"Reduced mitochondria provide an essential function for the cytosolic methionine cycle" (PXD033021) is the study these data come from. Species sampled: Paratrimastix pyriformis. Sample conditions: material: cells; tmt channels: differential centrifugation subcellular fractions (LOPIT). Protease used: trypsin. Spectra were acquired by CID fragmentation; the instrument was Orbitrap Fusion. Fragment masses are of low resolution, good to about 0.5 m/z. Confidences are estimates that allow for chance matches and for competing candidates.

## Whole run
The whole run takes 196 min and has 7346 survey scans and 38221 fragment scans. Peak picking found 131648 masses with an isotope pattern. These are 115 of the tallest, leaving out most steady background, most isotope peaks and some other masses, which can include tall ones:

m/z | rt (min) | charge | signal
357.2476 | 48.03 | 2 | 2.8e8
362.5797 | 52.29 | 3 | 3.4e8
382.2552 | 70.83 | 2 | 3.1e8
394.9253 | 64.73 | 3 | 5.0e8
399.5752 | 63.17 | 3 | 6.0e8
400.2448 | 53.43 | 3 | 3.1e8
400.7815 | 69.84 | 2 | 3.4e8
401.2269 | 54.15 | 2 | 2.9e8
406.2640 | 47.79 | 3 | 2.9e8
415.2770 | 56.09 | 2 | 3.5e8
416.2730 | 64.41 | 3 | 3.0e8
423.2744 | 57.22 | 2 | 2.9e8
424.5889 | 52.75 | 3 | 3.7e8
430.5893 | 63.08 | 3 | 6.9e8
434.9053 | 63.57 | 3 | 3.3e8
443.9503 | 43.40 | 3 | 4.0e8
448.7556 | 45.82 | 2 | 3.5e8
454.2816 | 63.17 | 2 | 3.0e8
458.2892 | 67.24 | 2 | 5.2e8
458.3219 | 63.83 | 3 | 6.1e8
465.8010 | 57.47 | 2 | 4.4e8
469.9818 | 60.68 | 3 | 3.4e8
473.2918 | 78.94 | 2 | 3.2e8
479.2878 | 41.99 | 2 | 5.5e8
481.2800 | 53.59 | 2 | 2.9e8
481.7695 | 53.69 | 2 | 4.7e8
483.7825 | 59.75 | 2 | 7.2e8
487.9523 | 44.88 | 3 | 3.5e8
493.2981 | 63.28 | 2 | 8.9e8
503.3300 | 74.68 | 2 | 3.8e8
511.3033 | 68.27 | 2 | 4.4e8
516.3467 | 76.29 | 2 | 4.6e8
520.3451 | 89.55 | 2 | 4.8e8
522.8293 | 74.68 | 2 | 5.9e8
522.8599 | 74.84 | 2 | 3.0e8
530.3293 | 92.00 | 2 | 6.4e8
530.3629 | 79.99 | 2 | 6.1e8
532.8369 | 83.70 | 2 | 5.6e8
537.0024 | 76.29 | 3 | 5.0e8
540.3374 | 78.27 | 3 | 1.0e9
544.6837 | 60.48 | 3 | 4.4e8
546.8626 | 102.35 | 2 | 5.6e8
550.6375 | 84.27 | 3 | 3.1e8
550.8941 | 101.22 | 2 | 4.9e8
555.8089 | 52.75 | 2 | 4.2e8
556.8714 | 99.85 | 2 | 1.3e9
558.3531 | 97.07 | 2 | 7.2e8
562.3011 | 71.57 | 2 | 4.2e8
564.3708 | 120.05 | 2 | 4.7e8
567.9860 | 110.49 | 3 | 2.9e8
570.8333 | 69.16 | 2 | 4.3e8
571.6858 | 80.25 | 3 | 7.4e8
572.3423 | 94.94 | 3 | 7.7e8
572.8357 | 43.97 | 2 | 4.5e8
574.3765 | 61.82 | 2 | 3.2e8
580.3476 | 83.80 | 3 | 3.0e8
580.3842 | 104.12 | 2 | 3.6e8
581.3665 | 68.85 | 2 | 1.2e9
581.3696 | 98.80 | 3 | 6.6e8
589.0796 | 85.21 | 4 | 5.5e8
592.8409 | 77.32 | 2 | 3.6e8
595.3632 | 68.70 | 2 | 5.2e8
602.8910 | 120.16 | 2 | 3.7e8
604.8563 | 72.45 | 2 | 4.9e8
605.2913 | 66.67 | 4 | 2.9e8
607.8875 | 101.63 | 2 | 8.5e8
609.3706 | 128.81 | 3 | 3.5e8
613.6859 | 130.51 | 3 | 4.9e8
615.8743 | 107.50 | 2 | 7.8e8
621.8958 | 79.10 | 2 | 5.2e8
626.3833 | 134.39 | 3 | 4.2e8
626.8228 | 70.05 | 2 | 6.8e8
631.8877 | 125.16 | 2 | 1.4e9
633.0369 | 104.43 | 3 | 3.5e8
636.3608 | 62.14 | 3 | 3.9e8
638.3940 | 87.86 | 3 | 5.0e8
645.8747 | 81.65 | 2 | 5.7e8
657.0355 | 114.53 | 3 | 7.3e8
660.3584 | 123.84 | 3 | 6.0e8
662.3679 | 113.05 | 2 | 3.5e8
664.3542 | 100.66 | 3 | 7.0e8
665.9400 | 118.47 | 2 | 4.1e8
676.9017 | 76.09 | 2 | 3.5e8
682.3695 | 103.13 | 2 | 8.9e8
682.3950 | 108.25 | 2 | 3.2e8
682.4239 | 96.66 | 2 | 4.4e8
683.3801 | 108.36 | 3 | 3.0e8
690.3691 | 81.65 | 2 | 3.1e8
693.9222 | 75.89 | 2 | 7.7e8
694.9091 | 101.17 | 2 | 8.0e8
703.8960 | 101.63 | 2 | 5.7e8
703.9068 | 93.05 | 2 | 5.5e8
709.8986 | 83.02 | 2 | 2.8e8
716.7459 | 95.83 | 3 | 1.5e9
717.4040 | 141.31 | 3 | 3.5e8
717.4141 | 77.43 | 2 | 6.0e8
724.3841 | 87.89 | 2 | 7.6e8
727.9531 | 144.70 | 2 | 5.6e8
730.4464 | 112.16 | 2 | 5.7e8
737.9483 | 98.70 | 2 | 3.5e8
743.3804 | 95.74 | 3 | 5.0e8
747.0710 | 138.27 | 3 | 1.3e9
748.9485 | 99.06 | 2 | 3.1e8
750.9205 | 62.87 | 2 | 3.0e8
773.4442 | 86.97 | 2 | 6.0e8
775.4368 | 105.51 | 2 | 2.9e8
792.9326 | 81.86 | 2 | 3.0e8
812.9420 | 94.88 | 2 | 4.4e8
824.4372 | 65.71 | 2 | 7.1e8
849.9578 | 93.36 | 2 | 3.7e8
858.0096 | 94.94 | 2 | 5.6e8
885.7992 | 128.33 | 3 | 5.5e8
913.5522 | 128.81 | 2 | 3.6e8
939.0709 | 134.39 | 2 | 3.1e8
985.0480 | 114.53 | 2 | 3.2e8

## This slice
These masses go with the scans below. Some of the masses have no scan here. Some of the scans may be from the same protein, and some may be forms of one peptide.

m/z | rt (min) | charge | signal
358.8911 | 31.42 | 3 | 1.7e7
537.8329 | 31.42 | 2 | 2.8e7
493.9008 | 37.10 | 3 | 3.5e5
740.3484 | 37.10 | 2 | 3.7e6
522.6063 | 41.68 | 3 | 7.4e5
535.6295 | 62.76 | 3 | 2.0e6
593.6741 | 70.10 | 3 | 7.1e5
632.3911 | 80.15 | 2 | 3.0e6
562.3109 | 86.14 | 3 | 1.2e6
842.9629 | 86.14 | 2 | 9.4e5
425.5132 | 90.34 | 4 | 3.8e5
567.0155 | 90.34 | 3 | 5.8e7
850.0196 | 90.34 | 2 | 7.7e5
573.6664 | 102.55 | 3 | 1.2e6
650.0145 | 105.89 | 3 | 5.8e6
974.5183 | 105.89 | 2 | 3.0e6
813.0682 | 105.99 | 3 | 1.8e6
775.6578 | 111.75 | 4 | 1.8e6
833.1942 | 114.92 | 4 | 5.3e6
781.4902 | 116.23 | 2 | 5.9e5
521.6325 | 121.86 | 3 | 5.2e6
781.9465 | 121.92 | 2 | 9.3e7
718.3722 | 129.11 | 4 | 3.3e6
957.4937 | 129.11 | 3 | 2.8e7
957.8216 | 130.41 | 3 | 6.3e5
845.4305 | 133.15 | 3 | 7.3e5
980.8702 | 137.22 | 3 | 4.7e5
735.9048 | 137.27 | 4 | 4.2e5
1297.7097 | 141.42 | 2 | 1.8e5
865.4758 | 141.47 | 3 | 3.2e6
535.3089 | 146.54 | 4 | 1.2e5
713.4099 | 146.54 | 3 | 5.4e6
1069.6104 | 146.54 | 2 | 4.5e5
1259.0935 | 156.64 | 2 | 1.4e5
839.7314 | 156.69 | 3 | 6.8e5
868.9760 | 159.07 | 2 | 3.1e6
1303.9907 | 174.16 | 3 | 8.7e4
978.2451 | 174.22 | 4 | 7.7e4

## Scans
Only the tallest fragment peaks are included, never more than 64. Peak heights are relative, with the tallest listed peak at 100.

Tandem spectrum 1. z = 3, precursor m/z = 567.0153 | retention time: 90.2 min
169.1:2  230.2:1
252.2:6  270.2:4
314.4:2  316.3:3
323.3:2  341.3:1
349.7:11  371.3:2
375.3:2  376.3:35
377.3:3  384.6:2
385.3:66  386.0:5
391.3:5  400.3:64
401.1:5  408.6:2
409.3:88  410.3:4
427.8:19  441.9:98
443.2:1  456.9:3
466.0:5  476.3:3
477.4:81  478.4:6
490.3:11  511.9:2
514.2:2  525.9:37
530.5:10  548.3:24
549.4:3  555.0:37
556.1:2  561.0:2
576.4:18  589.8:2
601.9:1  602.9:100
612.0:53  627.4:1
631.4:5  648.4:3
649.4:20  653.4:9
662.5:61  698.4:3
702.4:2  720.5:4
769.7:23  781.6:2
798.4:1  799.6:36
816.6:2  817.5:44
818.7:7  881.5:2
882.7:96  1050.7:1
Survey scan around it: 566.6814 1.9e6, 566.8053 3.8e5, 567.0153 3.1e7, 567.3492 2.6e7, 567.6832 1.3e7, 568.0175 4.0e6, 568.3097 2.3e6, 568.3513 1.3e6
Proposed peptides:
  (+229.16)-HFLAALPATATK(+229.16) [secure, 99%]
Source protein: Pyruvate:ferredoxin oxidoreductase (PAPYR_5359, A0ABQ8UHW7)
What each peak is: 314.4 -> b3^2+, 349.7 -> b4^2+, 376.3 -> y1, 377.3 -> y1 isotope, 385.3 -> b5^2+, 409.3 -> y6^2+, 441.9 -> b6^2+, 456.9 -> y7-18^2+, 466.0 -> y7^2+, 477.4 -> y2, 478.4 -> y2 isotope, 490.3 -> b7^2+, 525.9 -> b8^2+, 530.5 -> y3-18, 548.3 -> y3, 549.4 -> y3 isotope, 576.4 -> b9^2+, 602.9 -> b10-18^2+, 612.0 -> b10^2+, 627.4 -> b3, 631.4 -> y4-18, 649.4 -> y4, 653.4 -> b11-18^2+, 662.5 -> b11^2+, 698.4 -> b4, 702.4 -> y5-18, 720.5 -> y5, 769.7 -> b5, 817.5 -> y6, 818.7 -> y6 isotope, 882.7 -> b6, 1050.7 -> b8

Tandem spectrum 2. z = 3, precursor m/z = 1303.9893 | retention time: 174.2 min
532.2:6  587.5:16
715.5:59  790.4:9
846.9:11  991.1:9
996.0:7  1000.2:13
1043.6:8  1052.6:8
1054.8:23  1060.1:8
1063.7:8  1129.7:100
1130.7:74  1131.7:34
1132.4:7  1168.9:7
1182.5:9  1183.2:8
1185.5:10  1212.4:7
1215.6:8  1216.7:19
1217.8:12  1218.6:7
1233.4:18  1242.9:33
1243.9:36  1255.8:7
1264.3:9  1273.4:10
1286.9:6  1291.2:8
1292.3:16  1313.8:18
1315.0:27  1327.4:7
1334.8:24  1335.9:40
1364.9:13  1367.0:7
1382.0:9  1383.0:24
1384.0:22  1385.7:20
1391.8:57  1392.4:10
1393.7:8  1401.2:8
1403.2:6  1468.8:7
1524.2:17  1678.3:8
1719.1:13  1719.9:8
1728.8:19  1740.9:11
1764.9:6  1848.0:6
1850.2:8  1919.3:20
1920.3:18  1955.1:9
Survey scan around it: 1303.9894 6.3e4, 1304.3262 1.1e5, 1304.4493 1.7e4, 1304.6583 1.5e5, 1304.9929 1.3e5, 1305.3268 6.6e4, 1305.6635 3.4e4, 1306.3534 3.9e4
Proposed peptides:
  (+229.16)-GTAQQPEIYFQLLEASNNEYAALPEIVQEQMR [probable, 90%]
Source protein: Pyruvate:ferredoxin oxidoreductase (PAPYR_5359, A0ABQ8UHW7)
What each peak is: 587.5 -> b4, 715.5 -> b5, 790.4 -> y6, 1054.8 -> b8, 1129.7 -> y9, 1130.7 -> y9 isotope, 1182.5 -> b19^2+, 1242.9 -> y10, 1313.8 -> y11, 1334.8 -> b22^2+, 1364.9 -> b10, 1367.0 -> y12-18, 1719.1 -> b13, 1719.9 -> b13 isotope, 1848.0 -> b14

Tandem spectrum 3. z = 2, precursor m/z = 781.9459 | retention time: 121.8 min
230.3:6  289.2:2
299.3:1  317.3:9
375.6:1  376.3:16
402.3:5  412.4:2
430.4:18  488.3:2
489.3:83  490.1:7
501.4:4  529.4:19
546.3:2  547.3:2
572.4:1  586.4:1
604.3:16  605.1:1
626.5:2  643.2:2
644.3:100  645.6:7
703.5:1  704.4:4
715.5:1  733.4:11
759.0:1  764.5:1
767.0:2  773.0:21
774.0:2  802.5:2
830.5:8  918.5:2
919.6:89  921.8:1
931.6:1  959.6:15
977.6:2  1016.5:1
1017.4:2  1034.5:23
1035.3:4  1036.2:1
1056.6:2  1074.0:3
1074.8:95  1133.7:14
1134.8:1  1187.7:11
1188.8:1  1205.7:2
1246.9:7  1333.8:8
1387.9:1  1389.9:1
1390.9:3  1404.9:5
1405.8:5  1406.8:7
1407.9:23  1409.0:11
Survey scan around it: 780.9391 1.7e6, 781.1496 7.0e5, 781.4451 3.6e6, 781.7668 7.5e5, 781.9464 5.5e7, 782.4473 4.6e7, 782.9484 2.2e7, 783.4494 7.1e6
Proposed peptides:
  (+229.16)-SLVDWEDIK(+229.16) [secure, 99%]
Source protein: Pyruvate:ferredoxin oxidoreductase (PAPYR_5359, A0ABQ8UHW7)
What each peak is: 289.2 -> a1, 317.3 -> b1, 376.3 -> y1, 402.3 -> a2, 430.4 -> b2, 489.3 -> y2, 501.4 -> a3, 529.4 -> b3, 604.3 -> y3, 644.3 -> b4, 733.4 -> y4, 773.0 -> parent-18^2+, 802.5 -> a5, 830.5 -> b5, 919.6 -> y5, 959.6 -> b6, 1034.5 -> y6, 1035.3 -> y6 isotope, 1074.8 -> b7, 1133.7 -> y7, 1134.8 -> y7 isotope, 1187.7 -> b8, 1188.8 -> b8 isotope, 1246.9 -> y8

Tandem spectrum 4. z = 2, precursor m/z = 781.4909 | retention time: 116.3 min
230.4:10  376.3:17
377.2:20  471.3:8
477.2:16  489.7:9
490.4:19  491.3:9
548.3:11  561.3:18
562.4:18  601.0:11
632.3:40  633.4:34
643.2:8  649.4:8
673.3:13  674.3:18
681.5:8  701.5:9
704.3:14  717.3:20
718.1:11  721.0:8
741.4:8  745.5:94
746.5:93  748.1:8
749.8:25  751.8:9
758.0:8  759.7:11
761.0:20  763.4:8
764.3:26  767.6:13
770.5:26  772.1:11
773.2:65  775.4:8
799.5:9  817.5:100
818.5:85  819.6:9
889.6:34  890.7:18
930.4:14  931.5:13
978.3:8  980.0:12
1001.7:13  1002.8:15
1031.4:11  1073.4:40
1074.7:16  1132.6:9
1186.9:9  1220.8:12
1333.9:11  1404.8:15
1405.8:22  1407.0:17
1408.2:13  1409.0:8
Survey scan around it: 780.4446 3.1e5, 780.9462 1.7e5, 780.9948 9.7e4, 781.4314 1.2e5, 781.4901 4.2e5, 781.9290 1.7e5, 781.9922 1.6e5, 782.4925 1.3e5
Compared with scan 1, this peptide measures about 137.06 Da lighter. Shared peaks include scan 1's y1, y2, y3, y4 and y6. Shifted by that mass: that scan's b3 to 490.4 (b2 here), b4 to 561.3 (b3 here), b5 to 632.3 (b4 here), b6 to 745.5 (b5 here).
Proposed peptides:
  (+229.16)-FLAALPATATK(+229.16) [secure, 99%]
Source protein: Pyruvate:ferredoxin oxidoreductase (PAPYR_5359, A0ABQ8UHW7)
What each peak is: 376.3 -> y1, 377.2 -> b1, 477.2 -> y2, 490.4 -> b2, 548.3 -> y3, 561.3 -> b3, 632.3 -> b4, 649.4 -> y4, 745.5 -> b5, 817.5 -> y6, 930.4 -> y7, 1001.7 -> y8

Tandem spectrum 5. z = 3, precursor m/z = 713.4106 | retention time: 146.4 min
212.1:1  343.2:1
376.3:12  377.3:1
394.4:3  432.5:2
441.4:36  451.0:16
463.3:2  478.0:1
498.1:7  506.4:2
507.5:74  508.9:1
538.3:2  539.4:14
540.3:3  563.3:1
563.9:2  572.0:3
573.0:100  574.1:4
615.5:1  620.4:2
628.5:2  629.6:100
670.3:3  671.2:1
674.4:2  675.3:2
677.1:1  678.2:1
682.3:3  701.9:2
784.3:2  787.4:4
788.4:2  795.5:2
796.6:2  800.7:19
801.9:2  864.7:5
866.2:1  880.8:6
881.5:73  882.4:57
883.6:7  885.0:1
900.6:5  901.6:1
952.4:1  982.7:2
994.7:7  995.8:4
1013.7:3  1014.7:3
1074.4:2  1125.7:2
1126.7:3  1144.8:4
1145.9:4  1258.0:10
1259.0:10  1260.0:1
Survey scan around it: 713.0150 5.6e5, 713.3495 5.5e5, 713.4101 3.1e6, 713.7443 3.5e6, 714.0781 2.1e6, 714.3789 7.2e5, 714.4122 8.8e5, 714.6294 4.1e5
Proposed peptides:
  (+229.16)-TASQGLLLMIPNMYK(+229.16) [secure, 99%]
Source protein: Pyruvate:ferredoxin oxidoreductase (PAPYR_5359, A0ABQ8UHW7)
What each peak is: 376.3 -> y1, 377.3 -> y1 isotope, 441.4 -> y5^2+, 451.0 -> b7^2+, 507.5 -> b8^2+, 539.4 -> y2, 540.3 -> y2 isotope, 573.0 -> b9^2+, 629.6 -> b10^2+, 670.3 -> y3, 671.2 -> y3 isotope, 674.4 -> b5, 784.3 -> y4, 787.4 -> b6, 788.4 -> b6 isotope, 800.7 -> b13^2+, 881.5 -> y5, 900.6 -> b7, 901.6 -> b7 isotope, 994.7 -> y6, 995.8 -> y6 isotope, 1013.7 -> b8, 1125.7 -> y7, 1126.7 -> b9-18, 1144.8 -> b9, 1258.0 -> b10

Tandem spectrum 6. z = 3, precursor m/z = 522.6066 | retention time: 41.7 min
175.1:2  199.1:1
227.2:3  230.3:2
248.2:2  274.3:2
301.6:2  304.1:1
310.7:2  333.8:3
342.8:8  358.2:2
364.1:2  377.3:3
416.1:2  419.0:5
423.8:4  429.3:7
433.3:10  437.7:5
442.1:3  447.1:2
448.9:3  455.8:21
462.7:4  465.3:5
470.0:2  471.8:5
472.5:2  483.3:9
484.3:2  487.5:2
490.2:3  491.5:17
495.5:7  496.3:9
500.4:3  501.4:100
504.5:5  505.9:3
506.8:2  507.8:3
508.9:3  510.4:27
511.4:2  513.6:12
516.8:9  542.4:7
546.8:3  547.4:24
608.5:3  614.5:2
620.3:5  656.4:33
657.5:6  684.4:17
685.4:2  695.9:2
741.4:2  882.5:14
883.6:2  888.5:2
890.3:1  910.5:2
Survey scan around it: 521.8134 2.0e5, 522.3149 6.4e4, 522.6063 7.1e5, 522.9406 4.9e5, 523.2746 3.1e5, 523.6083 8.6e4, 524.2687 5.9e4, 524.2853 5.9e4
Proposed peptides:
  (+229.16)-AGALNPEHPQM(+15.99)R [secure, 99%]
Source protein: Pyruvate:ferredoxin oxidoreductase (PAPYR_5359, A0ABQ8UHW7)
What each peak is: 358.2 -> b2, 377.3 -> b6^2+, 429.3 -> b3, 455.8 -> y7^2+, 501.4 -> b8-18^2+, 510.4 -> b8^2+, 516.8 -> parent-18^3+, 542.4 -> b4, 547.4 -> y4, 656.4 -> b5, 657.5 -> b5 isotope, 684.4 -> y5, 685.4 -> y5 isotope, 882.5 -> b7, 883.6 -> b7 isotope, 910.5 -> y7

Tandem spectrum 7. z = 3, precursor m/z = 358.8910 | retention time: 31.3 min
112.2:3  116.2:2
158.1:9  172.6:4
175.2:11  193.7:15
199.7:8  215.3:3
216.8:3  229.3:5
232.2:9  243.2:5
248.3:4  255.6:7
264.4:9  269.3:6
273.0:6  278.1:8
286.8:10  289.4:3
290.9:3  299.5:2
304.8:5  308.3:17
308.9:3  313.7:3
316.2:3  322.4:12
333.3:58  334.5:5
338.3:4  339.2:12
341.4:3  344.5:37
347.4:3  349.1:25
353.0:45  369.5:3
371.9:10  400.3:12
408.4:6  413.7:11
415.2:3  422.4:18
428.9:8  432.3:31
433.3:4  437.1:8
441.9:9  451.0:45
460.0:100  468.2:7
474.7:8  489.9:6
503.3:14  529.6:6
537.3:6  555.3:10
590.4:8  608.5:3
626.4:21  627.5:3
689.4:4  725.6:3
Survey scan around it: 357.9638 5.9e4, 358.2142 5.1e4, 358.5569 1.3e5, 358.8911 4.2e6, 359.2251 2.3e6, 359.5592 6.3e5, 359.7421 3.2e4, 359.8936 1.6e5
Proposed peptides:
  (+229.16)-RVSAVTGR [secure, 99%]
Source protein: Pyruvate:ferredoxin oxidoreductase (PAPYR_5359, A0ABQ8UHW7)
What each peak is: 175.2 -> y1, 193.7 -> b1^2+, 216.8 -> y4^2+, 232.2 -> y2, 286.8 -> b3^2+ or y6-18^2+, 316.2 -> y3-17, 322.4 -> b4^2+, 333.3 -> y3, 353.0 -> parent-18^3+, 371.9 -> b5^2+, 422.4 -> b6^2+, 432.3 -> y4, 433.3 -> y4 isotope, 441.9 -> b7-18^2+, 451.0 -> b7^2+, 503.3 -> y5, 590.4 -> y6, 626.4 -> b4-17, 627.5 -> b4-17 isotope, 689.4 -> y7

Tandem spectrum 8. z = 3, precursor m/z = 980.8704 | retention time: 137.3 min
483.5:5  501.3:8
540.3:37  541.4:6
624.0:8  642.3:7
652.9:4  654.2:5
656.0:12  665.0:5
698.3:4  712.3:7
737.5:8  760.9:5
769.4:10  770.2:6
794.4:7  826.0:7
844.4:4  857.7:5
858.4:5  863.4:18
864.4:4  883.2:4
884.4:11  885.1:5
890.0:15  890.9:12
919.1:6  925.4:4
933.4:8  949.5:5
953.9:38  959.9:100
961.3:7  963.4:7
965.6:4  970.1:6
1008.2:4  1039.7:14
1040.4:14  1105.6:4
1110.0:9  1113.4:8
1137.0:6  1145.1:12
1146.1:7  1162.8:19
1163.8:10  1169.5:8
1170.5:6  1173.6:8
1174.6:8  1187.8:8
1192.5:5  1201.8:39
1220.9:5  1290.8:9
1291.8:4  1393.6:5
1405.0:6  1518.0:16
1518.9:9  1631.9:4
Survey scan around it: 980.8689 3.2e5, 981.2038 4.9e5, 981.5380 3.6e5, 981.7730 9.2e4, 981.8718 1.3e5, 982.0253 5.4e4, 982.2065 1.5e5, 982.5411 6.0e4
Proposed peptides:
  (+229.16)-VGDIM(+15.99)LIADHINLQGQNPLIGPNPR [secure, 99%]
Source protein: Purine nucleoside phosphorylase (PAPYR_1748, A0ABQ8UR69)
What each peak is: 501.3 -> b3, 540.3 -> y5, 541.4 -> y5 isotope, 656.0 -> b10^2+, 712.3 -> b11^2+, 769.4 -> b12^2+, 826.0 -> b13^2+, 863.4 -> y8, 864.4 -> y8 isotope, 884.4 -> y16^2+, 890.0 -> b14^2+, 1039.7 -> b17^2+, 1105.6 -> y10, 1162.8 -> y11, 1163.8 -> y11 isotope, 1173.6 -> b9, 1290.8 -> y12, 1291.8 -> y12 isotope, 1518.0 -> y14, 1518.9 -> y14 isotope

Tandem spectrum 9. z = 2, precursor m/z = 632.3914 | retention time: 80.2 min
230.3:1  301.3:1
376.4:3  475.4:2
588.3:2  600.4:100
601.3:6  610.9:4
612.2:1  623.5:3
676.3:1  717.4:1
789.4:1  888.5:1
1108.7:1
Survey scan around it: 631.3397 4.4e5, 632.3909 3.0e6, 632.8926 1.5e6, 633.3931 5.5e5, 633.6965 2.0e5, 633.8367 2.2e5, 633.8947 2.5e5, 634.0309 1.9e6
Proposed peptides:
  (+229.16)-AM(+15.99)VELVK(+229.16) [probable, 90%]
Source protein: Purine nucleoside phosphorylase (PAPYR_1748, A0ABQ8UR69)
What each peak is: 376.4 -> y1, 475.4 -> y2, 588.3 -> y3, 623.5 -> parent-18^2+, 676.3 -> b4, 789.4 -> b5, 888.5 -> b6

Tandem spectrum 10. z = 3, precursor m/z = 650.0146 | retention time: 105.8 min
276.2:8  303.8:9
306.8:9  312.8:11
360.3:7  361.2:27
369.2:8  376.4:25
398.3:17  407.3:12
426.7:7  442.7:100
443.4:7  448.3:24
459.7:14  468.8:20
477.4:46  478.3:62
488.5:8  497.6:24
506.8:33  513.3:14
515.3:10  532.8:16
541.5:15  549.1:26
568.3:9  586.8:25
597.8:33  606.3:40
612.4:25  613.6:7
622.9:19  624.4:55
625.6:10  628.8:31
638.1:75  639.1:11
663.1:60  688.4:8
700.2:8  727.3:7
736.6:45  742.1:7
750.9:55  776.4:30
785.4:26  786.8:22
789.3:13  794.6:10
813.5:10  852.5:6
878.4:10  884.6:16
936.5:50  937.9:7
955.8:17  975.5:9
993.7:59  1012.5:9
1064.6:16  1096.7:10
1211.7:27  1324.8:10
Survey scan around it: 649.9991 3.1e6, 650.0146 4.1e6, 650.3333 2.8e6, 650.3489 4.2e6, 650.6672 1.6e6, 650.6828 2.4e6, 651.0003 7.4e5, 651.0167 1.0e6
Proposed peptides:
  (+229.16)-AVIVSNAAGC(+57.02)LNTSWR [secure, 99%]
Source protein: Purine nucleoside phosphorylase (PAPYR_1748, A0ABQ8UR69)
What each peak is: 361.2 -> y2, 448.3 -> y3, 468.8 -> y7^2+, 478.3 -> b8^2+, 488.5 -> y8-18^2+, 506.8 -> b9^2+, 513.3 -> b3, 532.8 -> y9^2+, 549.1 -> y4, 568.3 -> y10^2+, 586.8 -> b10^2+, 612.4 -> b4, 663.1 -> y5, 700.2 -> b12^2+, 742.1 -> b13-18^2+, 750.9 -> b13^2+, 776.4 -> y6, 785.4 -> b14-18^2+ or a6, 794.6 -> b14^2+, 813.5 -> b6, 884.6 -> b7, 936.5 -> y7, 955.8 -> b8, 993.7 -> y8, 1012.5 -> b9, 1064.6 -> y9

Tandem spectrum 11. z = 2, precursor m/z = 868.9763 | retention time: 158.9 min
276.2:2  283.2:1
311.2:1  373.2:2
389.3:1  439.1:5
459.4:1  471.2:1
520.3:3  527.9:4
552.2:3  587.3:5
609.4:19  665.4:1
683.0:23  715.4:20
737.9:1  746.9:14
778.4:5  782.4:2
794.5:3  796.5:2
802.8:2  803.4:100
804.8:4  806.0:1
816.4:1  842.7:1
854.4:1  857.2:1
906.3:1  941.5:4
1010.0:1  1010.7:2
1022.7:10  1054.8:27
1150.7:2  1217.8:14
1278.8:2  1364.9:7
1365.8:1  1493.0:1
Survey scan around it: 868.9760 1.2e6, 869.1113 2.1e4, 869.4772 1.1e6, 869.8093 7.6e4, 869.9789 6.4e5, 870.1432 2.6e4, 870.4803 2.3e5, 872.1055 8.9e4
Against scan 2, the neutral mass is about 2173.01 Da lighter. The peaks in common include scan 2's b4, b5, b8 and b10.
Proposed peptides:
  (+229.16)-GTAQQPEIYFQLL [secure, 99%]
Source protein: Pyruvate:ferredoxin oxidoreductase (PAPYR_5359, A0ABQ8UHW7)
What each peak is: 520.3 -> y4, 587.3 -> b4, 715.4 -> b5, 778.4 -> y6-18, 794.5 -> b6-18, 941.5 -> b7, 1022.7 -> y8, 1054.8 -> b8, 1150.7 -> y9, 1217.8 -> b9, 1278.8 -> y10, 1364.9 -> b10, 1365.8 -> b10 isotope

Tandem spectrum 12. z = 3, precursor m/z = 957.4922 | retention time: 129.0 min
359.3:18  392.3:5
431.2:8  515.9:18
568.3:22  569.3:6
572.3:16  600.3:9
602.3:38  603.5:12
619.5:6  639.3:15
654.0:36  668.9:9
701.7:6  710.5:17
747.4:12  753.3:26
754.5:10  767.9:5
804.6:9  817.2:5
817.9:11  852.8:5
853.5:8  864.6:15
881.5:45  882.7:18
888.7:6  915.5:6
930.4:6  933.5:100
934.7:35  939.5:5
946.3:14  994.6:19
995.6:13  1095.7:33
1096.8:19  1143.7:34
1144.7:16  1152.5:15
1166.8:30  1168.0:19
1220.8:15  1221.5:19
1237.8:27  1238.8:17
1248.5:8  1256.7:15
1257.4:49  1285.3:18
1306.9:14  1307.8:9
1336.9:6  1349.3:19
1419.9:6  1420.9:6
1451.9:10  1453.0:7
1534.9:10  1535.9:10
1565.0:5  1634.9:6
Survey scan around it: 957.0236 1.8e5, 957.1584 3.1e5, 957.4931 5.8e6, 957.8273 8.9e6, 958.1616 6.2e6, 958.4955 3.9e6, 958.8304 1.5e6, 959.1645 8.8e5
Proposed peptides:
  (+229.16)-EPGSFGEPLYLDVAATIQNAHQQR [secure, 99%]
Source protein: Pyruvate:ferredoxin oxidoreductase (PAPYR_5359, A0ABQ8UHW7)
What each peak is: 359.3 -> b1, 431.2 -> y3, 515.9 -> b8^2+, 568.3 -> y4, 569.3 -> y4 isotope, 572.3 -> b9^2+ or a4, 600.3 -> b4, 619.5 -> y11^2+, 639.3 -> y5, 654.0 -> b10^2+, 668.9 -> y12^2+, 710.5 -> b11^2+, 747.4 -> b5, 753.3 -> y6, 754.5 -> y6 isotope, 767.9 -> b12^2+, 817.9 -> b13^2+, 864.6 -> y15^2+, 881.5 -> y7, 888.7 -> b15^2+, 915.5 -> b7-18, 933.5 -> b7, 994.6 -> y8, 1095.7 -> y9, 1096.8 -> y9 isotope, 1143.7 -> b9, 1144.7 -> b9 isotope, 1152.5 -> b20^2+, 1166.8 -> y10, 1220.8 -> b21^2+, 1237.8 -> y11, 1238.8 -> y11 isotope, 1256.7 -> y23^2+, 1306.9 -> b10, 1307.8 -> b10 isotope, 1336.9 -> y12, 1419.9 -> b11, 1420.9 -> b11 isotope, 1451.9 -> y13, 1453.0 -> y13 isotope, 1534.9 -> b12, 1535.9 -> b12 isotope, 1565.0 -> y14

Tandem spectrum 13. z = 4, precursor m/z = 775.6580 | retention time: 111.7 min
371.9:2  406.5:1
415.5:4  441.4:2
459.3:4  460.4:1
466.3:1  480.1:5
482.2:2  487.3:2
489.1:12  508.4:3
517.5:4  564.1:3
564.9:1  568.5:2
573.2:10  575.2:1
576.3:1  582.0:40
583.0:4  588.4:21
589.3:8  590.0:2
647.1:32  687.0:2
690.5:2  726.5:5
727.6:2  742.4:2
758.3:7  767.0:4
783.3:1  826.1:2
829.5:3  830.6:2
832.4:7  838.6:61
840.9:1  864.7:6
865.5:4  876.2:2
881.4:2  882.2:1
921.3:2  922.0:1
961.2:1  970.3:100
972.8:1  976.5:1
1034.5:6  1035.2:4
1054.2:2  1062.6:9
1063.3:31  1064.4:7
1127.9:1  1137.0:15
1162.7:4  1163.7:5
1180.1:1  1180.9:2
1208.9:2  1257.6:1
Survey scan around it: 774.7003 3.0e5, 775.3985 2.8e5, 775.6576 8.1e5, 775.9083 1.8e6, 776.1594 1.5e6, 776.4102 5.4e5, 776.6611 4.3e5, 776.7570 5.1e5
Against scan 12, the neutral mass is about 229.15 Da heavier. Recurring here: that scan's y15^2+. Moved by the same mass: scan 12's b1 to 588.4 (b3 here), b4 to 829.5 (b6 here), b7 to 1162.7 (b9 here).
Proposed peptides:
  TK(+229.16)EPGSFGEPLYLDVAATIQNAHQQR [secure, 99%]
Source protein: Pyruvate:ferredoxin oxidoreductase (PAPYR_5359, A0ABQ8UHW7)
What each peak is: 415.5 -> b6^2+, 459.3 -> b2, 460.4 -> b2 isotope, 489.1 -> b7^2+, 517.5 -> b8^2+, 582.0 -> b9^2+, 588.4 -> b3, 589.3 -> b3 isotope, 647.1 -> y17^3+, 726.5 -> y13^2+, 829.5 -> b6, 830.6 -> b6 isotope, 864.7 -> y15^2+, 1062.6 -> y19^2+, 1162.7 -> b9

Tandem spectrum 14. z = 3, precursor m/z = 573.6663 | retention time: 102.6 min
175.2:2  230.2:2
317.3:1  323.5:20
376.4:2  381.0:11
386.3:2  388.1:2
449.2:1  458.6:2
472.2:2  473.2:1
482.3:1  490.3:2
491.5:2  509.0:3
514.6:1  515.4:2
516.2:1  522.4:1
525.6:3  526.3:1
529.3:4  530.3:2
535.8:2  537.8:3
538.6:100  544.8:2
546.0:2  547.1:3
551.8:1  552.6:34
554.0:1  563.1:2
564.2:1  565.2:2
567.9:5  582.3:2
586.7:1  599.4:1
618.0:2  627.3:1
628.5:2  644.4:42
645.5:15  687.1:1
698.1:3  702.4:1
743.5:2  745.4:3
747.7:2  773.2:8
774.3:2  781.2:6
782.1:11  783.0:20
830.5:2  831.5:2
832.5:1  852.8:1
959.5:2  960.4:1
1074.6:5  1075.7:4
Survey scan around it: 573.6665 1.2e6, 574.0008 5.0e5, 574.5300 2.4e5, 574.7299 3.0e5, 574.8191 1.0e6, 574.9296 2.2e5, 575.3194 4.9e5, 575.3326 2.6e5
Compared with scan 3, this peptide measures about 156.10 Da heavier. The peaks in common include scan 3's b4, b5 and b7.
Proposed peptides:
  (+229.16)-SLVDWEDIK(+229.16)R [secure, 99%]
Source protein: Pyruvate:ferredoxin oxidoreductase (PAPYR_5359, A0ABQ8UHW7)
What each peak is: 323.5 -> y3^2+, 381.0 -> y4^2+, 537.8 -> b7^2+, 538.6 -> y6^2+, 567.9 -> parent-18^3+, 644.4 -> b4, 773.2 -> b9^2+, 830.5 -> b5, 831.5 -> b5 isotope, 1074.6 -> b7

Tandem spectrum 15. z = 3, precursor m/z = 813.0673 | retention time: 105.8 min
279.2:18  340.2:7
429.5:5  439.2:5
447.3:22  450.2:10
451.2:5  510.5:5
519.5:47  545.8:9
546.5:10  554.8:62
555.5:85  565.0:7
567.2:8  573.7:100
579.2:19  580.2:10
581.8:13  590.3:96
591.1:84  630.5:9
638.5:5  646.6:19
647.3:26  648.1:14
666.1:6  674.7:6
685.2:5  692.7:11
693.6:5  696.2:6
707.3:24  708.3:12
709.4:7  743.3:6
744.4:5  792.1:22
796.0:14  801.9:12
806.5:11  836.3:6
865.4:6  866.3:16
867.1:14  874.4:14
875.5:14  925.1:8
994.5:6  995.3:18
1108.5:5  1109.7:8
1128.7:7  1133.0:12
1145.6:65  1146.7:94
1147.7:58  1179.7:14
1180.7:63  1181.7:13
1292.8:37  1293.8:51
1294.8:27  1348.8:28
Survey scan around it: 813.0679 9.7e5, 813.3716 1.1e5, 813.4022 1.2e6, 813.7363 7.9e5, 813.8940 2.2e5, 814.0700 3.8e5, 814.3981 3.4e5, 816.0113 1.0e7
Proposed peptides:
  (+229.16)-EASNNEYAALPEIVQEQM(+15.99)R [probable, 90%]
Source protein: Pyruvate:ferredoxin oxidoreductase (PAPYR_5359, A0ABQ8UHW7)
What each peak is: 450.2 -> y3, 519.5 -> b7^2+, 554.8 -> b8^2+, 573.7 -> y9^2+, 579.2 -> y4, 580.2 -> y4 isotope, 590.3 -> b9^2+, 647.3 -> b10^2+, 707.3 -> y5, 708.3 -> y5 isotope, 806.5 -> y6, 866.3 -> b14^2+, 874.4 -> b6, 994.5 -> b16^2+, 1108.5 -> b8, 1145.6 -> y9, 1179.7 -> b9, 1292.8 -> b10

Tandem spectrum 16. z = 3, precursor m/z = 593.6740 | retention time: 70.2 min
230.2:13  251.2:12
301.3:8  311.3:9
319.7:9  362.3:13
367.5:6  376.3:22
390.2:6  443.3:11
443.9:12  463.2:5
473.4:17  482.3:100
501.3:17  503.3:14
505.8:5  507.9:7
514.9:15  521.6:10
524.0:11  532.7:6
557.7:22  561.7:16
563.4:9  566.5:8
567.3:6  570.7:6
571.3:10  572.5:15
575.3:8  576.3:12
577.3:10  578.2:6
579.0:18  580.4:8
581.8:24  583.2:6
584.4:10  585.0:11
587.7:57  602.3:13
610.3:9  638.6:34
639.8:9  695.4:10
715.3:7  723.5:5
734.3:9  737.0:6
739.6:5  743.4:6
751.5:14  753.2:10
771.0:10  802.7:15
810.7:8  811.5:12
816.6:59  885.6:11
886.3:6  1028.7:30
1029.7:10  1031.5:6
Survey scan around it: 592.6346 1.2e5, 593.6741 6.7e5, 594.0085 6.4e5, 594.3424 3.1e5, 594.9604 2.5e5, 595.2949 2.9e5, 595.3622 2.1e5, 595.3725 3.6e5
Proposed peptides:
  (+229.16)-RDHLPDTLVLTNR [secure, 99%]
Source protein: histidine kinase (PAPYR_8512, A0ABQ8UAJ3)
What each peak is: 251.2 -> b2^2+, 319.7 -> b3^2+, 376.3 -> b4^2+, 390.2 -> y3, 473.4 -> b6-18^2+ or a2, 482.3 -> b6^2+, 501.3 -> b2, 503.3 -> y4, 505.8 -> y9-18^2+, 514.9 -> y9^2+, 524.0 -> b7-18^2+, 532.7 -> b7^2+, 571.3 -> y10^2+, 580.4 -> b8-18^2+, 584.4 -> y5-18, 587.7 -> parent-18^3+, 602.3 -> y5, 610.3 -> a3, 638.6 -> b3 or b9^2+, 695.4 -> b10^2+, 715.3 -> y6, 723.5 -> a4, 737.0 -> b11-18^2+, 751.5 -> b4, 816.6 -> y7, 1028.7 -> y9, 1029.7 -> y9 isotope

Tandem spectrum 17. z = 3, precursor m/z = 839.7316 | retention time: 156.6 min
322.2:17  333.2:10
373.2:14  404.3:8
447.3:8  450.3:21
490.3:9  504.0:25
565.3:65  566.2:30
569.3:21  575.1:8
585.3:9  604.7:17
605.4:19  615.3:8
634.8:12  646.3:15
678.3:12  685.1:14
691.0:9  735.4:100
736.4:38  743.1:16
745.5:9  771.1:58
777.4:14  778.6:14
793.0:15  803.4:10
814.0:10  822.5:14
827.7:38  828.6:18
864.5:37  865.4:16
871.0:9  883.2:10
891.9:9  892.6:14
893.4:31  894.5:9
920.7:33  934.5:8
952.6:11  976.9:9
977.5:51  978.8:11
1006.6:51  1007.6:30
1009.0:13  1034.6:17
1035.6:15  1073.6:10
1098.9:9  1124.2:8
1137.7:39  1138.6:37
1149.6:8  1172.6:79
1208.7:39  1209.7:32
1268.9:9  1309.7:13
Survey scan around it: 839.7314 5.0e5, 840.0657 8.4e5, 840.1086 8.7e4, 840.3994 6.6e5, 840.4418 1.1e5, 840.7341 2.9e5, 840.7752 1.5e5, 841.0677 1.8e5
Proposed peptides:
  (+229.16)-FLGC(+57.02)DALMAC(+57.02)DGLEGLDQFR [secure, 99%]
Source protein: histidine kinase (PAPYR_8512, A0ABQ8UAJ3)
What each peak is: 322.2 -> y2, 447.3 -> b6^2+, 450.3 -> y3, 490.3 -> b2, 565.3 -> y4, 566.2 -> y4 isotope, 575.1 -> y10^2+, 678.3 -> y5, 685.1 -> b10^2+, 691.0 -> y12^2+, 735.4 -> y6, 736.4 -> y6 isotope, 771.1 -> b12^2+, 822.5 -> b5, 827.7 -> b13^2+, 864.5 -> y7, 865.4 -> y7 isotope, 883.2 -> b14-18^2+, 891.9 -> b14^2+, 893.4 -> b6, 894.5 -> b6 isotope, 920.7 -> b15^2+, 977.5 -> y8, 1006.6 -> b7, 1007.6 -> b7 isotope, 1034.6 -> y9, 1137.7 -> b8, 1149.6 -> y10, 1208.7 -> b9, 1209.7 -> b9 isotope, 1309.7 -> y11

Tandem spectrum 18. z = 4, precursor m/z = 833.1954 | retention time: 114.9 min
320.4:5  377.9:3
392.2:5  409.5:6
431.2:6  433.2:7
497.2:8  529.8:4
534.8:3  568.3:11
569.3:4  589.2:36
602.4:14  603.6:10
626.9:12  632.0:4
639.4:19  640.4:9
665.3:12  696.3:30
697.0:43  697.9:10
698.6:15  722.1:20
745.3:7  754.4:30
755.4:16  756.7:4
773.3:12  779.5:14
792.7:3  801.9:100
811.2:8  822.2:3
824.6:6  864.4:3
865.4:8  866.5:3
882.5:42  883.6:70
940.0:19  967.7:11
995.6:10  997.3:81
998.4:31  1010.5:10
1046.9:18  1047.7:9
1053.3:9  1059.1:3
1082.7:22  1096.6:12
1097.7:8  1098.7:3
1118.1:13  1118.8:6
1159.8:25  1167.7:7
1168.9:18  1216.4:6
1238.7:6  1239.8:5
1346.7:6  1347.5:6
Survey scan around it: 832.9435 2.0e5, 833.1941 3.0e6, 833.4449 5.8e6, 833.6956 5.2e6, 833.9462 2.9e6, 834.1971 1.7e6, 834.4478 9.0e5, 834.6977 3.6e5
Relative to scan 12, this peptide measures about 459.30 Da heavier. Recurring here: scan 12's y3, y4 and y5. Moved by the same mass, divided by the ion's charge: scan 12's b11^2+ to 940.0 (b13^2+ here), b12^2+ to 997.3 (b14^2+ here), b15^2+ to 1118.1 (b17^2+ here).
Proposed peptides:
  (+229.16)-TK(+229.16)EPGSFGEPLYLDVAATIQN(+0.98)AHQQR [favoured, 80%]
Source protein: Pyruvate:ferredoxin oxidoreductase (PAPYR_5359, A0ABQ8UHW7), if the peptide is right
What each peak is: 320.4 -> y5^2+, 377.9 -> y6^2+, 409.5 -> b3^2+, 431.2 -> y3, 529.8 -> b6^2+, 568.3 -> y4, 569.3 -> y4 isotope, 632.0 -> b8^2+, 639.4 -> y5, 640.4 -> y5 isotope, 696.3 -> b9^2+, 754.4 -> y6, 755.4 -> y6 isotope, 801.9 -> b11^2+, 864.4 -> y7-18, 882.5 -> y7, 940.0 -> b13^2+, 995.6 -> y8, 997.3 -> b14^2+, 1096.6 -> y9, 1097.7 -> y9 isotope, 1118.1 -> b17^2+, 1167.7 -> y10, 1238.7 -> y11, 1239.8 -> y11 isotope

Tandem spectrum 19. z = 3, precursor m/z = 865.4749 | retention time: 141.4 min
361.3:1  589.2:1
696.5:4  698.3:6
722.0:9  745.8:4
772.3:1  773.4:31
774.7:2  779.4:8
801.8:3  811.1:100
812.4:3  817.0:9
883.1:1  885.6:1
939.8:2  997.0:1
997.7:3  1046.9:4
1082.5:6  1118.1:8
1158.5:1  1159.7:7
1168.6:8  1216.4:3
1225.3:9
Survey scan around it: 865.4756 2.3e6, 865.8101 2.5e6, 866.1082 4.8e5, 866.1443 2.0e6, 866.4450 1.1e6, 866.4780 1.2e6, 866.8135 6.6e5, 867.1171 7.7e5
Proposed peptides:
  (+229.16)-TK(+229.16)EPGSFGEPLYLDVAATIQ [secure, 99%]
Source protein: Pyruvate:ferredoxin oxidoreductase (PAPYR_5359, A0ABQ8UHW7)
What each peak is: 696.5 -> b9^2+, 801.8 -> b11^2+, 812.4 -> y8-18, 1046.9 -> b15^2+, 1082.5 -> b16^2+, 1168.6 -> b18^2+

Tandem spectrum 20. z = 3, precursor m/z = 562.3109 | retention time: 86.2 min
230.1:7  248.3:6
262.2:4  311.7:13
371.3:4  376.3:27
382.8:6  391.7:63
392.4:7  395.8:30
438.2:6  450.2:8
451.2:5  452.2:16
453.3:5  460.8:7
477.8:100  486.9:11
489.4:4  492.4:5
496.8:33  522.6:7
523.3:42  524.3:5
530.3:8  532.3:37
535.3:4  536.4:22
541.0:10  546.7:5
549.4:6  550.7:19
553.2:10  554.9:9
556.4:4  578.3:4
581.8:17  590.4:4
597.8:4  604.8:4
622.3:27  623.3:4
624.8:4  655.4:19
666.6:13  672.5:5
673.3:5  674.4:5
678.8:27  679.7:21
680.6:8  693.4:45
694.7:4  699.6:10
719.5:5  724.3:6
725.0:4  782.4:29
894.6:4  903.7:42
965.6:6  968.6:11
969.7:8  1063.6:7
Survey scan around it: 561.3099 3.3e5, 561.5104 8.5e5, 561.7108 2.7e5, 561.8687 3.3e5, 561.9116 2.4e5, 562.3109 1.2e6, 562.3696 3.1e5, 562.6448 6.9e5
Proposed peptides:
  (+229.16)-QATYPIC(+57.02)VM(+15.99)K(+229.16) [secure, 99%]
Source protein: Purine nucleoside phosphorylase (PAPYR_1748, A0ABQ8UR69)
What each peak is: 262.2 -> y2^2+, 311.7 -> y3^2+, 376.3 -> y1, 391.7 -> y4^2+, 395.8 -> b5^2+, 452.2 -> b6^2+, 496.8 -> y6^2+, 523.3 -> y2, 524.3 -> y2 isotope, 530.3 -> b3, 532.3 -> b7^2+, 578.3 -> y7^2+, 581.8 -> b8^2+, 622.3 -> y3, 623.3 -> y3 isotope, 655.4 -> b9^2+ or y9-18^2+, 693.4 -> b4, 782.4 -> y4, 903.7 -> b6, 1063.6 -> b7

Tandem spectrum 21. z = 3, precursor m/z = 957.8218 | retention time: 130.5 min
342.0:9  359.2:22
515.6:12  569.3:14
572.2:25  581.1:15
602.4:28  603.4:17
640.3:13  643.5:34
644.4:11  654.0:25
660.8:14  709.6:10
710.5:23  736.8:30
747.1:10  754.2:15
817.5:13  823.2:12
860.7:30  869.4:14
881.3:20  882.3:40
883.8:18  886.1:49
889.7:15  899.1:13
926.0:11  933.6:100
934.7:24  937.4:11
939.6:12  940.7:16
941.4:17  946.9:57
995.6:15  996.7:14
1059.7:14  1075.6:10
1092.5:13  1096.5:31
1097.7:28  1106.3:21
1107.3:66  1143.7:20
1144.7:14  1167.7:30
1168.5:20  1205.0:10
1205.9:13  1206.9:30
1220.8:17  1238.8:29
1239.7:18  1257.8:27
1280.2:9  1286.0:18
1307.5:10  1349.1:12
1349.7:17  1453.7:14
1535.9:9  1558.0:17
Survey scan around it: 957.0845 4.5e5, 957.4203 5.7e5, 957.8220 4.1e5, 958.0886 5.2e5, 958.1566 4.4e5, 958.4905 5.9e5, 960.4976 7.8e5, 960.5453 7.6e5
Compared with scan 12, the neutral mass is about 0.99 Da heavier. Shared peaks include scan 12's b1, b7, b9 and b13^2+.
Proposed peptides:
  (+229.16)-EPGSFGEPLYLDVAATIQNAHQQ(+0.98)R [uncertain, 55%]
  (+229.16)-EPGSFGEPLYLDVAATIQNAHQ(+0.98)QR [uncertain, 45%]
Too few site-determining ions to place the modification firmly.
Source protein: Pyruvate:ferredoxin oxidoreductase (PAPYR_5359, A0ABQ8UHW7)
What each peak is (best match): 359.2 -> b1, 569.3 -> y4, 640.3 -> y5, 754.2 -> y6, 817.5 -> b13^2+, 882.3 -> y7, 933.6 -> b7, 934.7 -> b7 isotope, 995.6 -> y8, 1059.7 -> b18^2+, 1096.5 -> y9, 1143.7 -> b9, 1144.7 -> b9 isotope, 1167.7 -> y10, 1168.5 -> y10 isotope, 1220.8 -> b21^2+ or y11-18, 1238.8 -> y11, 1239.7 -> y11 isotope

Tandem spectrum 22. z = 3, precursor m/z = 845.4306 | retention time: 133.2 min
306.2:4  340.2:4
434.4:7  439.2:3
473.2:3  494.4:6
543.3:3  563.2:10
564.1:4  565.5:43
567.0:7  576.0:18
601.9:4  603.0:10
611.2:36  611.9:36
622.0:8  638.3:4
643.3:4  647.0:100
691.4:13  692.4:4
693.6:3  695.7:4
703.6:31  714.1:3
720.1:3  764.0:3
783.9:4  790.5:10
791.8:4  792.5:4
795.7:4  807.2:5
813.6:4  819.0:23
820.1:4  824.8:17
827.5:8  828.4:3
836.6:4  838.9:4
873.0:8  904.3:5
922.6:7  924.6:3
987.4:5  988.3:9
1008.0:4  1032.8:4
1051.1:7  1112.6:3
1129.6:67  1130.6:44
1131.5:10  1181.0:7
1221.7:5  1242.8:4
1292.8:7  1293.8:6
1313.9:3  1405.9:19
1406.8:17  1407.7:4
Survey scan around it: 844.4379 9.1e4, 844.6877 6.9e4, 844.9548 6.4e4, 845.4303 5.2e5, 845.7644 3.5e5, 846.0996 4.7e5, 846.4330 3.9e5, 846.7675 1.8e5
Compared with scan 2, the neutral mass is about 1375.68 Da lighter. Shared peaks include scan 2's y6, y9, y10 and y11. Shifted by that mass, divided by the ion's charge: that scan's b22^2+ to 647.0 (b10^2+ here).
Proposed peptides:
  (+229.16)-LEASNNEYAALPEIVQEQMR [secure, 99%]
Source protein: Pyruvate:ferredoxin oxidoreductase (PAPYR_5359, A0ABQ8UHW7)
What each peak is: 306.2 -> y2, 434.4 -> y3, 543.3 -> b3, 563.2 -> y4, 564.1 -> y4 isotope, 565.5 -> y9^2+, 576.0 -> b8^2+, 622.0 -> y10^2+, 647.0 -> b10^2+, 691.4 -> y5, 692.4 -> y5 isotope, 703.6 -> b11^2+, 790.5 -> y6, 873.0 -> b14^2+, 922.6 -> b15^2+, 1051.1 -> b17^2+, 1112.6 -> y9-17, 1129.6 -> y9, 1130.6 -> y9 isotope, 1221.7 -> b9, 1242.8 -> y10, 1292.8 -> b10, 1293.8 -> b10 isotope, 1313.9 -> y11, 1405.9 -> b11, 1406.8 -> b11 isotope

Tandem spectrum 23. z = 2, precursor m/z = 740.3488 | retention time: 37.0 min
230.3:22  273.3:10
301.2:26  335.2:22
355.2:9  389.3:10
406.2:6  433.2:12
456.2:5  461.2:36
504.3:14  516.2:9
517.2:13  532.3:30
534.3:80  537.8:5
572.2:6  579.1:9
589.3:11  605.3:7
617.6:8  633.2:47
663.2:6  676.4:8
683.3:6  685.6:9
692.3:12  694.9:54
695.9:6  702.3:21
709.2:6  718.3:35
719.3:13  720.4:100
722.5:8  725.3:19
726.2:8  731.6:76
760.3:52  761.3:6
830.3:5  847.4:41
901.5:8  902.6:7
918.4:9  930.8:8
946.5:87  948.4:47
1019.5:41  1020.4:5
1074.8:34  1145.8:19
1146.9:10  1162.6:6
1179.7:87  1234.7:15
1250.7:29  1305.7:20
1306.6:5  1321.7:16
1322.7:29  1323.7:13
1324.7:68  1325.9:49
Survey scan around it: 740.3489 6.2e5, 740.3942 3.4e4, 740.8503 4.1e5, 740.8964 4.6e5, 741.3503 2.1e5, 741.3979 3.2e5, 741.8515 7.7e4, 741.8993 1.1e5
Proposed peptides:
  (+229.16)-AC(+57.02)ATSPEQC(+57.02)AR [secure, 99%]
Source protein: Purine nucleoside phosphorylase (PAPYR_1748, A0ABQ8UR69)
What each peak is: 273.3 -> a1, 301.2 -> b1, 389.3 -> y3-17, 406.2 -> y3, 433.2 -> a2, 461.2 -> b2, 504.3 -> a3, 517.2 -> y4-17, 532.3 -> b3, 534.3 -> y4, 605.3 -> a4, 633.2 -> b4, 663.2 -> y5, 702.3 -> b5-18, 720.4 -> b5, 731.6 -> parent-18^2+, 760.3 -> y6, 761.3 -> y6 isotope, 830.3 -> y7-17, 847.4 -> y7, 946.5 -> b7, 948.4 -> y8, 1019.5 -> y9, 1020.4 -> y9 isotope, 1162.6 -> y10-17, 1179.7 -> y10, 1234.7 -> b9, 1305.7 -> b10, 1306.6 -> b10 isotope

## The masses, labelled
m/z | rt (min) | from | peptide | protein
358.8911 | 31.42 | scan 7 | (+229.16)-RVSAVTGR | Pyruvate:ferredoxin oxidoreductase (A0ABQ8UHW7)
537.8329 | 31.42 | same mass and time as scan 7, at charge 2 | (+229.16)-RVSAVTGR | Pyruvate:ferredoxin oxidoreductase (A0ABQ8UHW7)
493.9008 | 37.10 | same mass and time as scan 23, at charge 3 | (+229.16)-AC(+57.02)ATSPEQC(+57.02)AR | Purine nucleoside phosphorylase (A0ABQ8UR69)
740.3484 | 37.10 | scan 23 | (+229.16)-AC(+57.02)ATSPEQC(+57.02)AR | Purine nucleoside phosphorylase (A0ABQ8UR69)
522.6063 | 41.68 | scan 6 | (+229.16)-AGALNPEHPQM(+15.99)R | Pyruvate:ferredoxin oxidoreductase (A0ABQ8UHW7)
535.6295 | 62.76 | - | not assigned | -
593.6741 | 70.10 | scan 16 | (+229.16)-RDHLPDTLVLTNR | histidine kinase (A0ABQ8UAJ3)
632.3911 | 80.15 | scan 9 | (+229.16)-AM(+15.99)VELVK(+229.16) | Purine nucleoside phosphorylase (A0ABQ8UR69)
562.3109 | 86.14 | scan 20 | (+229.16)-QATYPIC(+57.02)VM(+15.99)K(+229.16) | Purine nucleoside phosphorylase (A0ABQ8UR69)
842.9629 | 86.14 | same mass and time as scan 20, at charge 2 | (+229.16)-QATYPIC(+57.02)VM(+15.99)K(+229.16) | Purine nucleoside phosphorylase (A0ABQ8UR69)
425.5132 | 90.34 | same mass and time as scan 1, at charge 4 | (+229.16)-HFLAALPATATK(+229.16) | Pyruvate:ferredoxin oxidoreductase (A0ABQ8UHW7)
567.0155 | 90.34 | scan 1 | (+229.16)-HFLAALPATATK(+229.16) | Pyruvate:ferredoxin oxidoreductase (A0ABQ8UHW7)
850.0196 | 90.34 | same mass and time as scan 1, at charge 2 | (+229.16)-HFLAALPATATK(+229.16) | Pyruvate:ferredoxin oxidoreductase (A0ABQ8UHW7)
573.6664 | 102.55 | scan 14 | (+229.16)-SLVDWEDIK(+229.16)R | Pyruvate:ferredoxin oxidoreductase (A0ABQ8UHW7)
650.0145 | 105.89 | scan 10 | (+229.16)-AVIVSNAAGC(+57.02)LNTSWR | Purine nucleoside phosphorylase (A0ABQ8UR69)
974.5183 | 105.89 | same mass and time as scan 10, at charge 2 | (+229.16)-AVIVSNAAGC(+57.02)LNTSWR | Purine nucleoside phosphorylase (A0ABQ8UR69)
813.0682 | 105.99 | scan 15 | (+229.16)-EASNNEYAALPEIVQEQM(+15.99)R | Pyruvate:ferredoxin oxidoreductase (A0ABQ8UHW7)
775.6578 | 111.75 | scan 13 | TK(+229.16)EPGSFGEPLYLDVAATIQNAHQQR | Pyruvate:ferredoxin oxidoreductase (A0ABQ8UHW7)
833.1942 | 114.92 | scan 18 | (+229.16)-TK(+229.16)EPGSFGEPLYLDVAATIQN(+0.98)AHQQR (uncertain) | Pyruvate:ferredoxin oxidoreductase (A0ABQ8UHW7), if the peptide is right
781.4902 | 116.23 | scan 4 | (+229.16)-FLAALPATATK(+229.16) | Pyruvate:ferredoxin oxidoreductase (A0ABQ8UHW7)
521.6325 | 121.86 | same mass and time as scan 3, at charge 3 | (+229.16)-SLVDWEDIK(+229.16) | Pyruvate:ferredoxin oxidoreductase (A0ABQ8UHW7)
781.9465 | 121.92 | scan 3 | (+229.16)-SLVDWEDIK(+229.16) | Pyruvate:ferredoxin oxidoreductase (A0ABQ8UHW7)
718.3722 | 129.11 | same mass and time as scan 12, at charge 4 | (+229.16)-EPGSFGEPLYLDVAATIQNAHQQR | Pyruvate:ferredoxin oxidoreductase (A0ABQ8UHW7)
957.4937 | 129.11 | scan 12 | (+229.16)-EPGSFGEPLYLDVAATIQNAHQQR | Pyruvate:ferredoxin oxidoreductase (A0ABQ8UHW7)
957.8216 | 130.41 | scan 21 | (+229.16)-EPGSFGEPLYLDVAATIQNAHQQ(+0.98)R (site uncertain) | Pyruvate:ferredoxin oxidoreductase (A0ABQ8UHW7)
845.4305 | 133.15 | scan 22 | (+229.16)-LEASNNEYAALPEIVQEQMR | Pyruvate:ferredoxin oxidoreductase (A0ABQ8UHW7)
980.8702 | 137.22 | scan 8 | (+229.16)-VGDIM(+15.99)LIADHINLQGQNPLIGPNPR | Purine nucleoside phosphorylase (A0ABQ8UR69)
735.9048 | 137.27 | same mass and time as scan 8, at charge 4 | (+229.16)-VGDIM(+15.99)LIADHINLQGQNPLIGPNPR | Purine nucleoside phosphorylase (A0ABQ8UR69)
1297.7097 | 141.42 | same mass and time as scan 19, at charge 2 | (+229.16)-TK(+229.16)EPGSFGEPLYLDVAATIQ | Pyruvate:ferredoxin oxidoreductase (A0ABQ8UHW7)
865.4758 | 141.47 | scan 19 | (+229.16)-TK(+229.16)EPGSFGEPLYLDVAATIQ | Pyruvate:ferredoxin oxidoreductase (A0ABQ8UHW7)
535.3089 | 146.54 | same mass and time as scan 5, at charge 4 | (+229.16)-TASQGLLLMIPNMYK(+229.16) | Pyruvate:ferredoxin oxidoreductase (A0ABQ8UHW7)
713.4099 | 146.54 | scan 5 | (+229.16)-TASQGLLLMIPNMYK(+229.16) | Pyruvate:ferredoxin oxidoreductase (A0ABQ8UHW7)
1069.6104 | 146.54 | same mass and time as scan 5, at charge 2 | (+229.16)-TASQGLLLMIPNMYK(+229.16) | Pyruvate:ferredoxin oxidoreductase (A0ABQ8UHW7)
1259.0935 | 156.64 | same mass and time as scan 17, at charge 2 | (+229.16)-FLGC(+57.02)DALMAC(+57.02)DGLEGLDQFR | histidine kinase (A0ABQ8UAJ3)
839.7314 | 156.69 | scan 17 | (+229.16)-FLGC(+57.02)DALMAC(+57.02)DGLEGLDQFR | histidine kinase (A0ABQ8UAJ3)
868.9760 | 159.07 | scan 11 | (+229.16)-GTAQQPEIYFQLL | Pyruvate:ferredoxin oxidoreductase (A0ABQ8UHW7)
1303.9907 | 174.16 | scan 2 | (+229.16)-GTAQQPEIYFQLLEASNNEYAALPEIVQEQMR | Pyruvate:ferredoxin oxidoreductase (A0ABQ8UHW7)
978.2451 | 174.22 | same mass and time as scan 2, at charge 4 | (+229.16)-GTAQQPEIYFQLLEASNNEYAALPEIVQEQMR | Pyruvate:ferredoxin oxidoreductase (A0ABQ8UHW7)

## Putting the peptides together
- Scans 1, 2, 3, 4, 5, 6, 7, 11, 12, 13, 14, 15, 19, 21 and 22: 14 peptides of Pyruvate:ferredoxin oxidoreductase (PAPYR_5359, A0ABQ8UHW7). These scans cover residues 84-98, 192-201, 204-255, 311-322 and 329-354 of its 1200 residues. Scan 18 may belong here too.
- Scans 8, 9, 10, 20 and 23: 5 peptides of Purine nucleoside phosphorylase (PAPYR_1748, A0ABQ8UR69). These scans cover residues 100-109, 115-166 and 272-278 of its 291 residues.
- Scans 16 and 17: 2 peptides of histidine kinase (PAPYR_8512, A0ABQ8UAJ3). These scans cover residues 410-422 and 1185-1204 of its 1547 residues.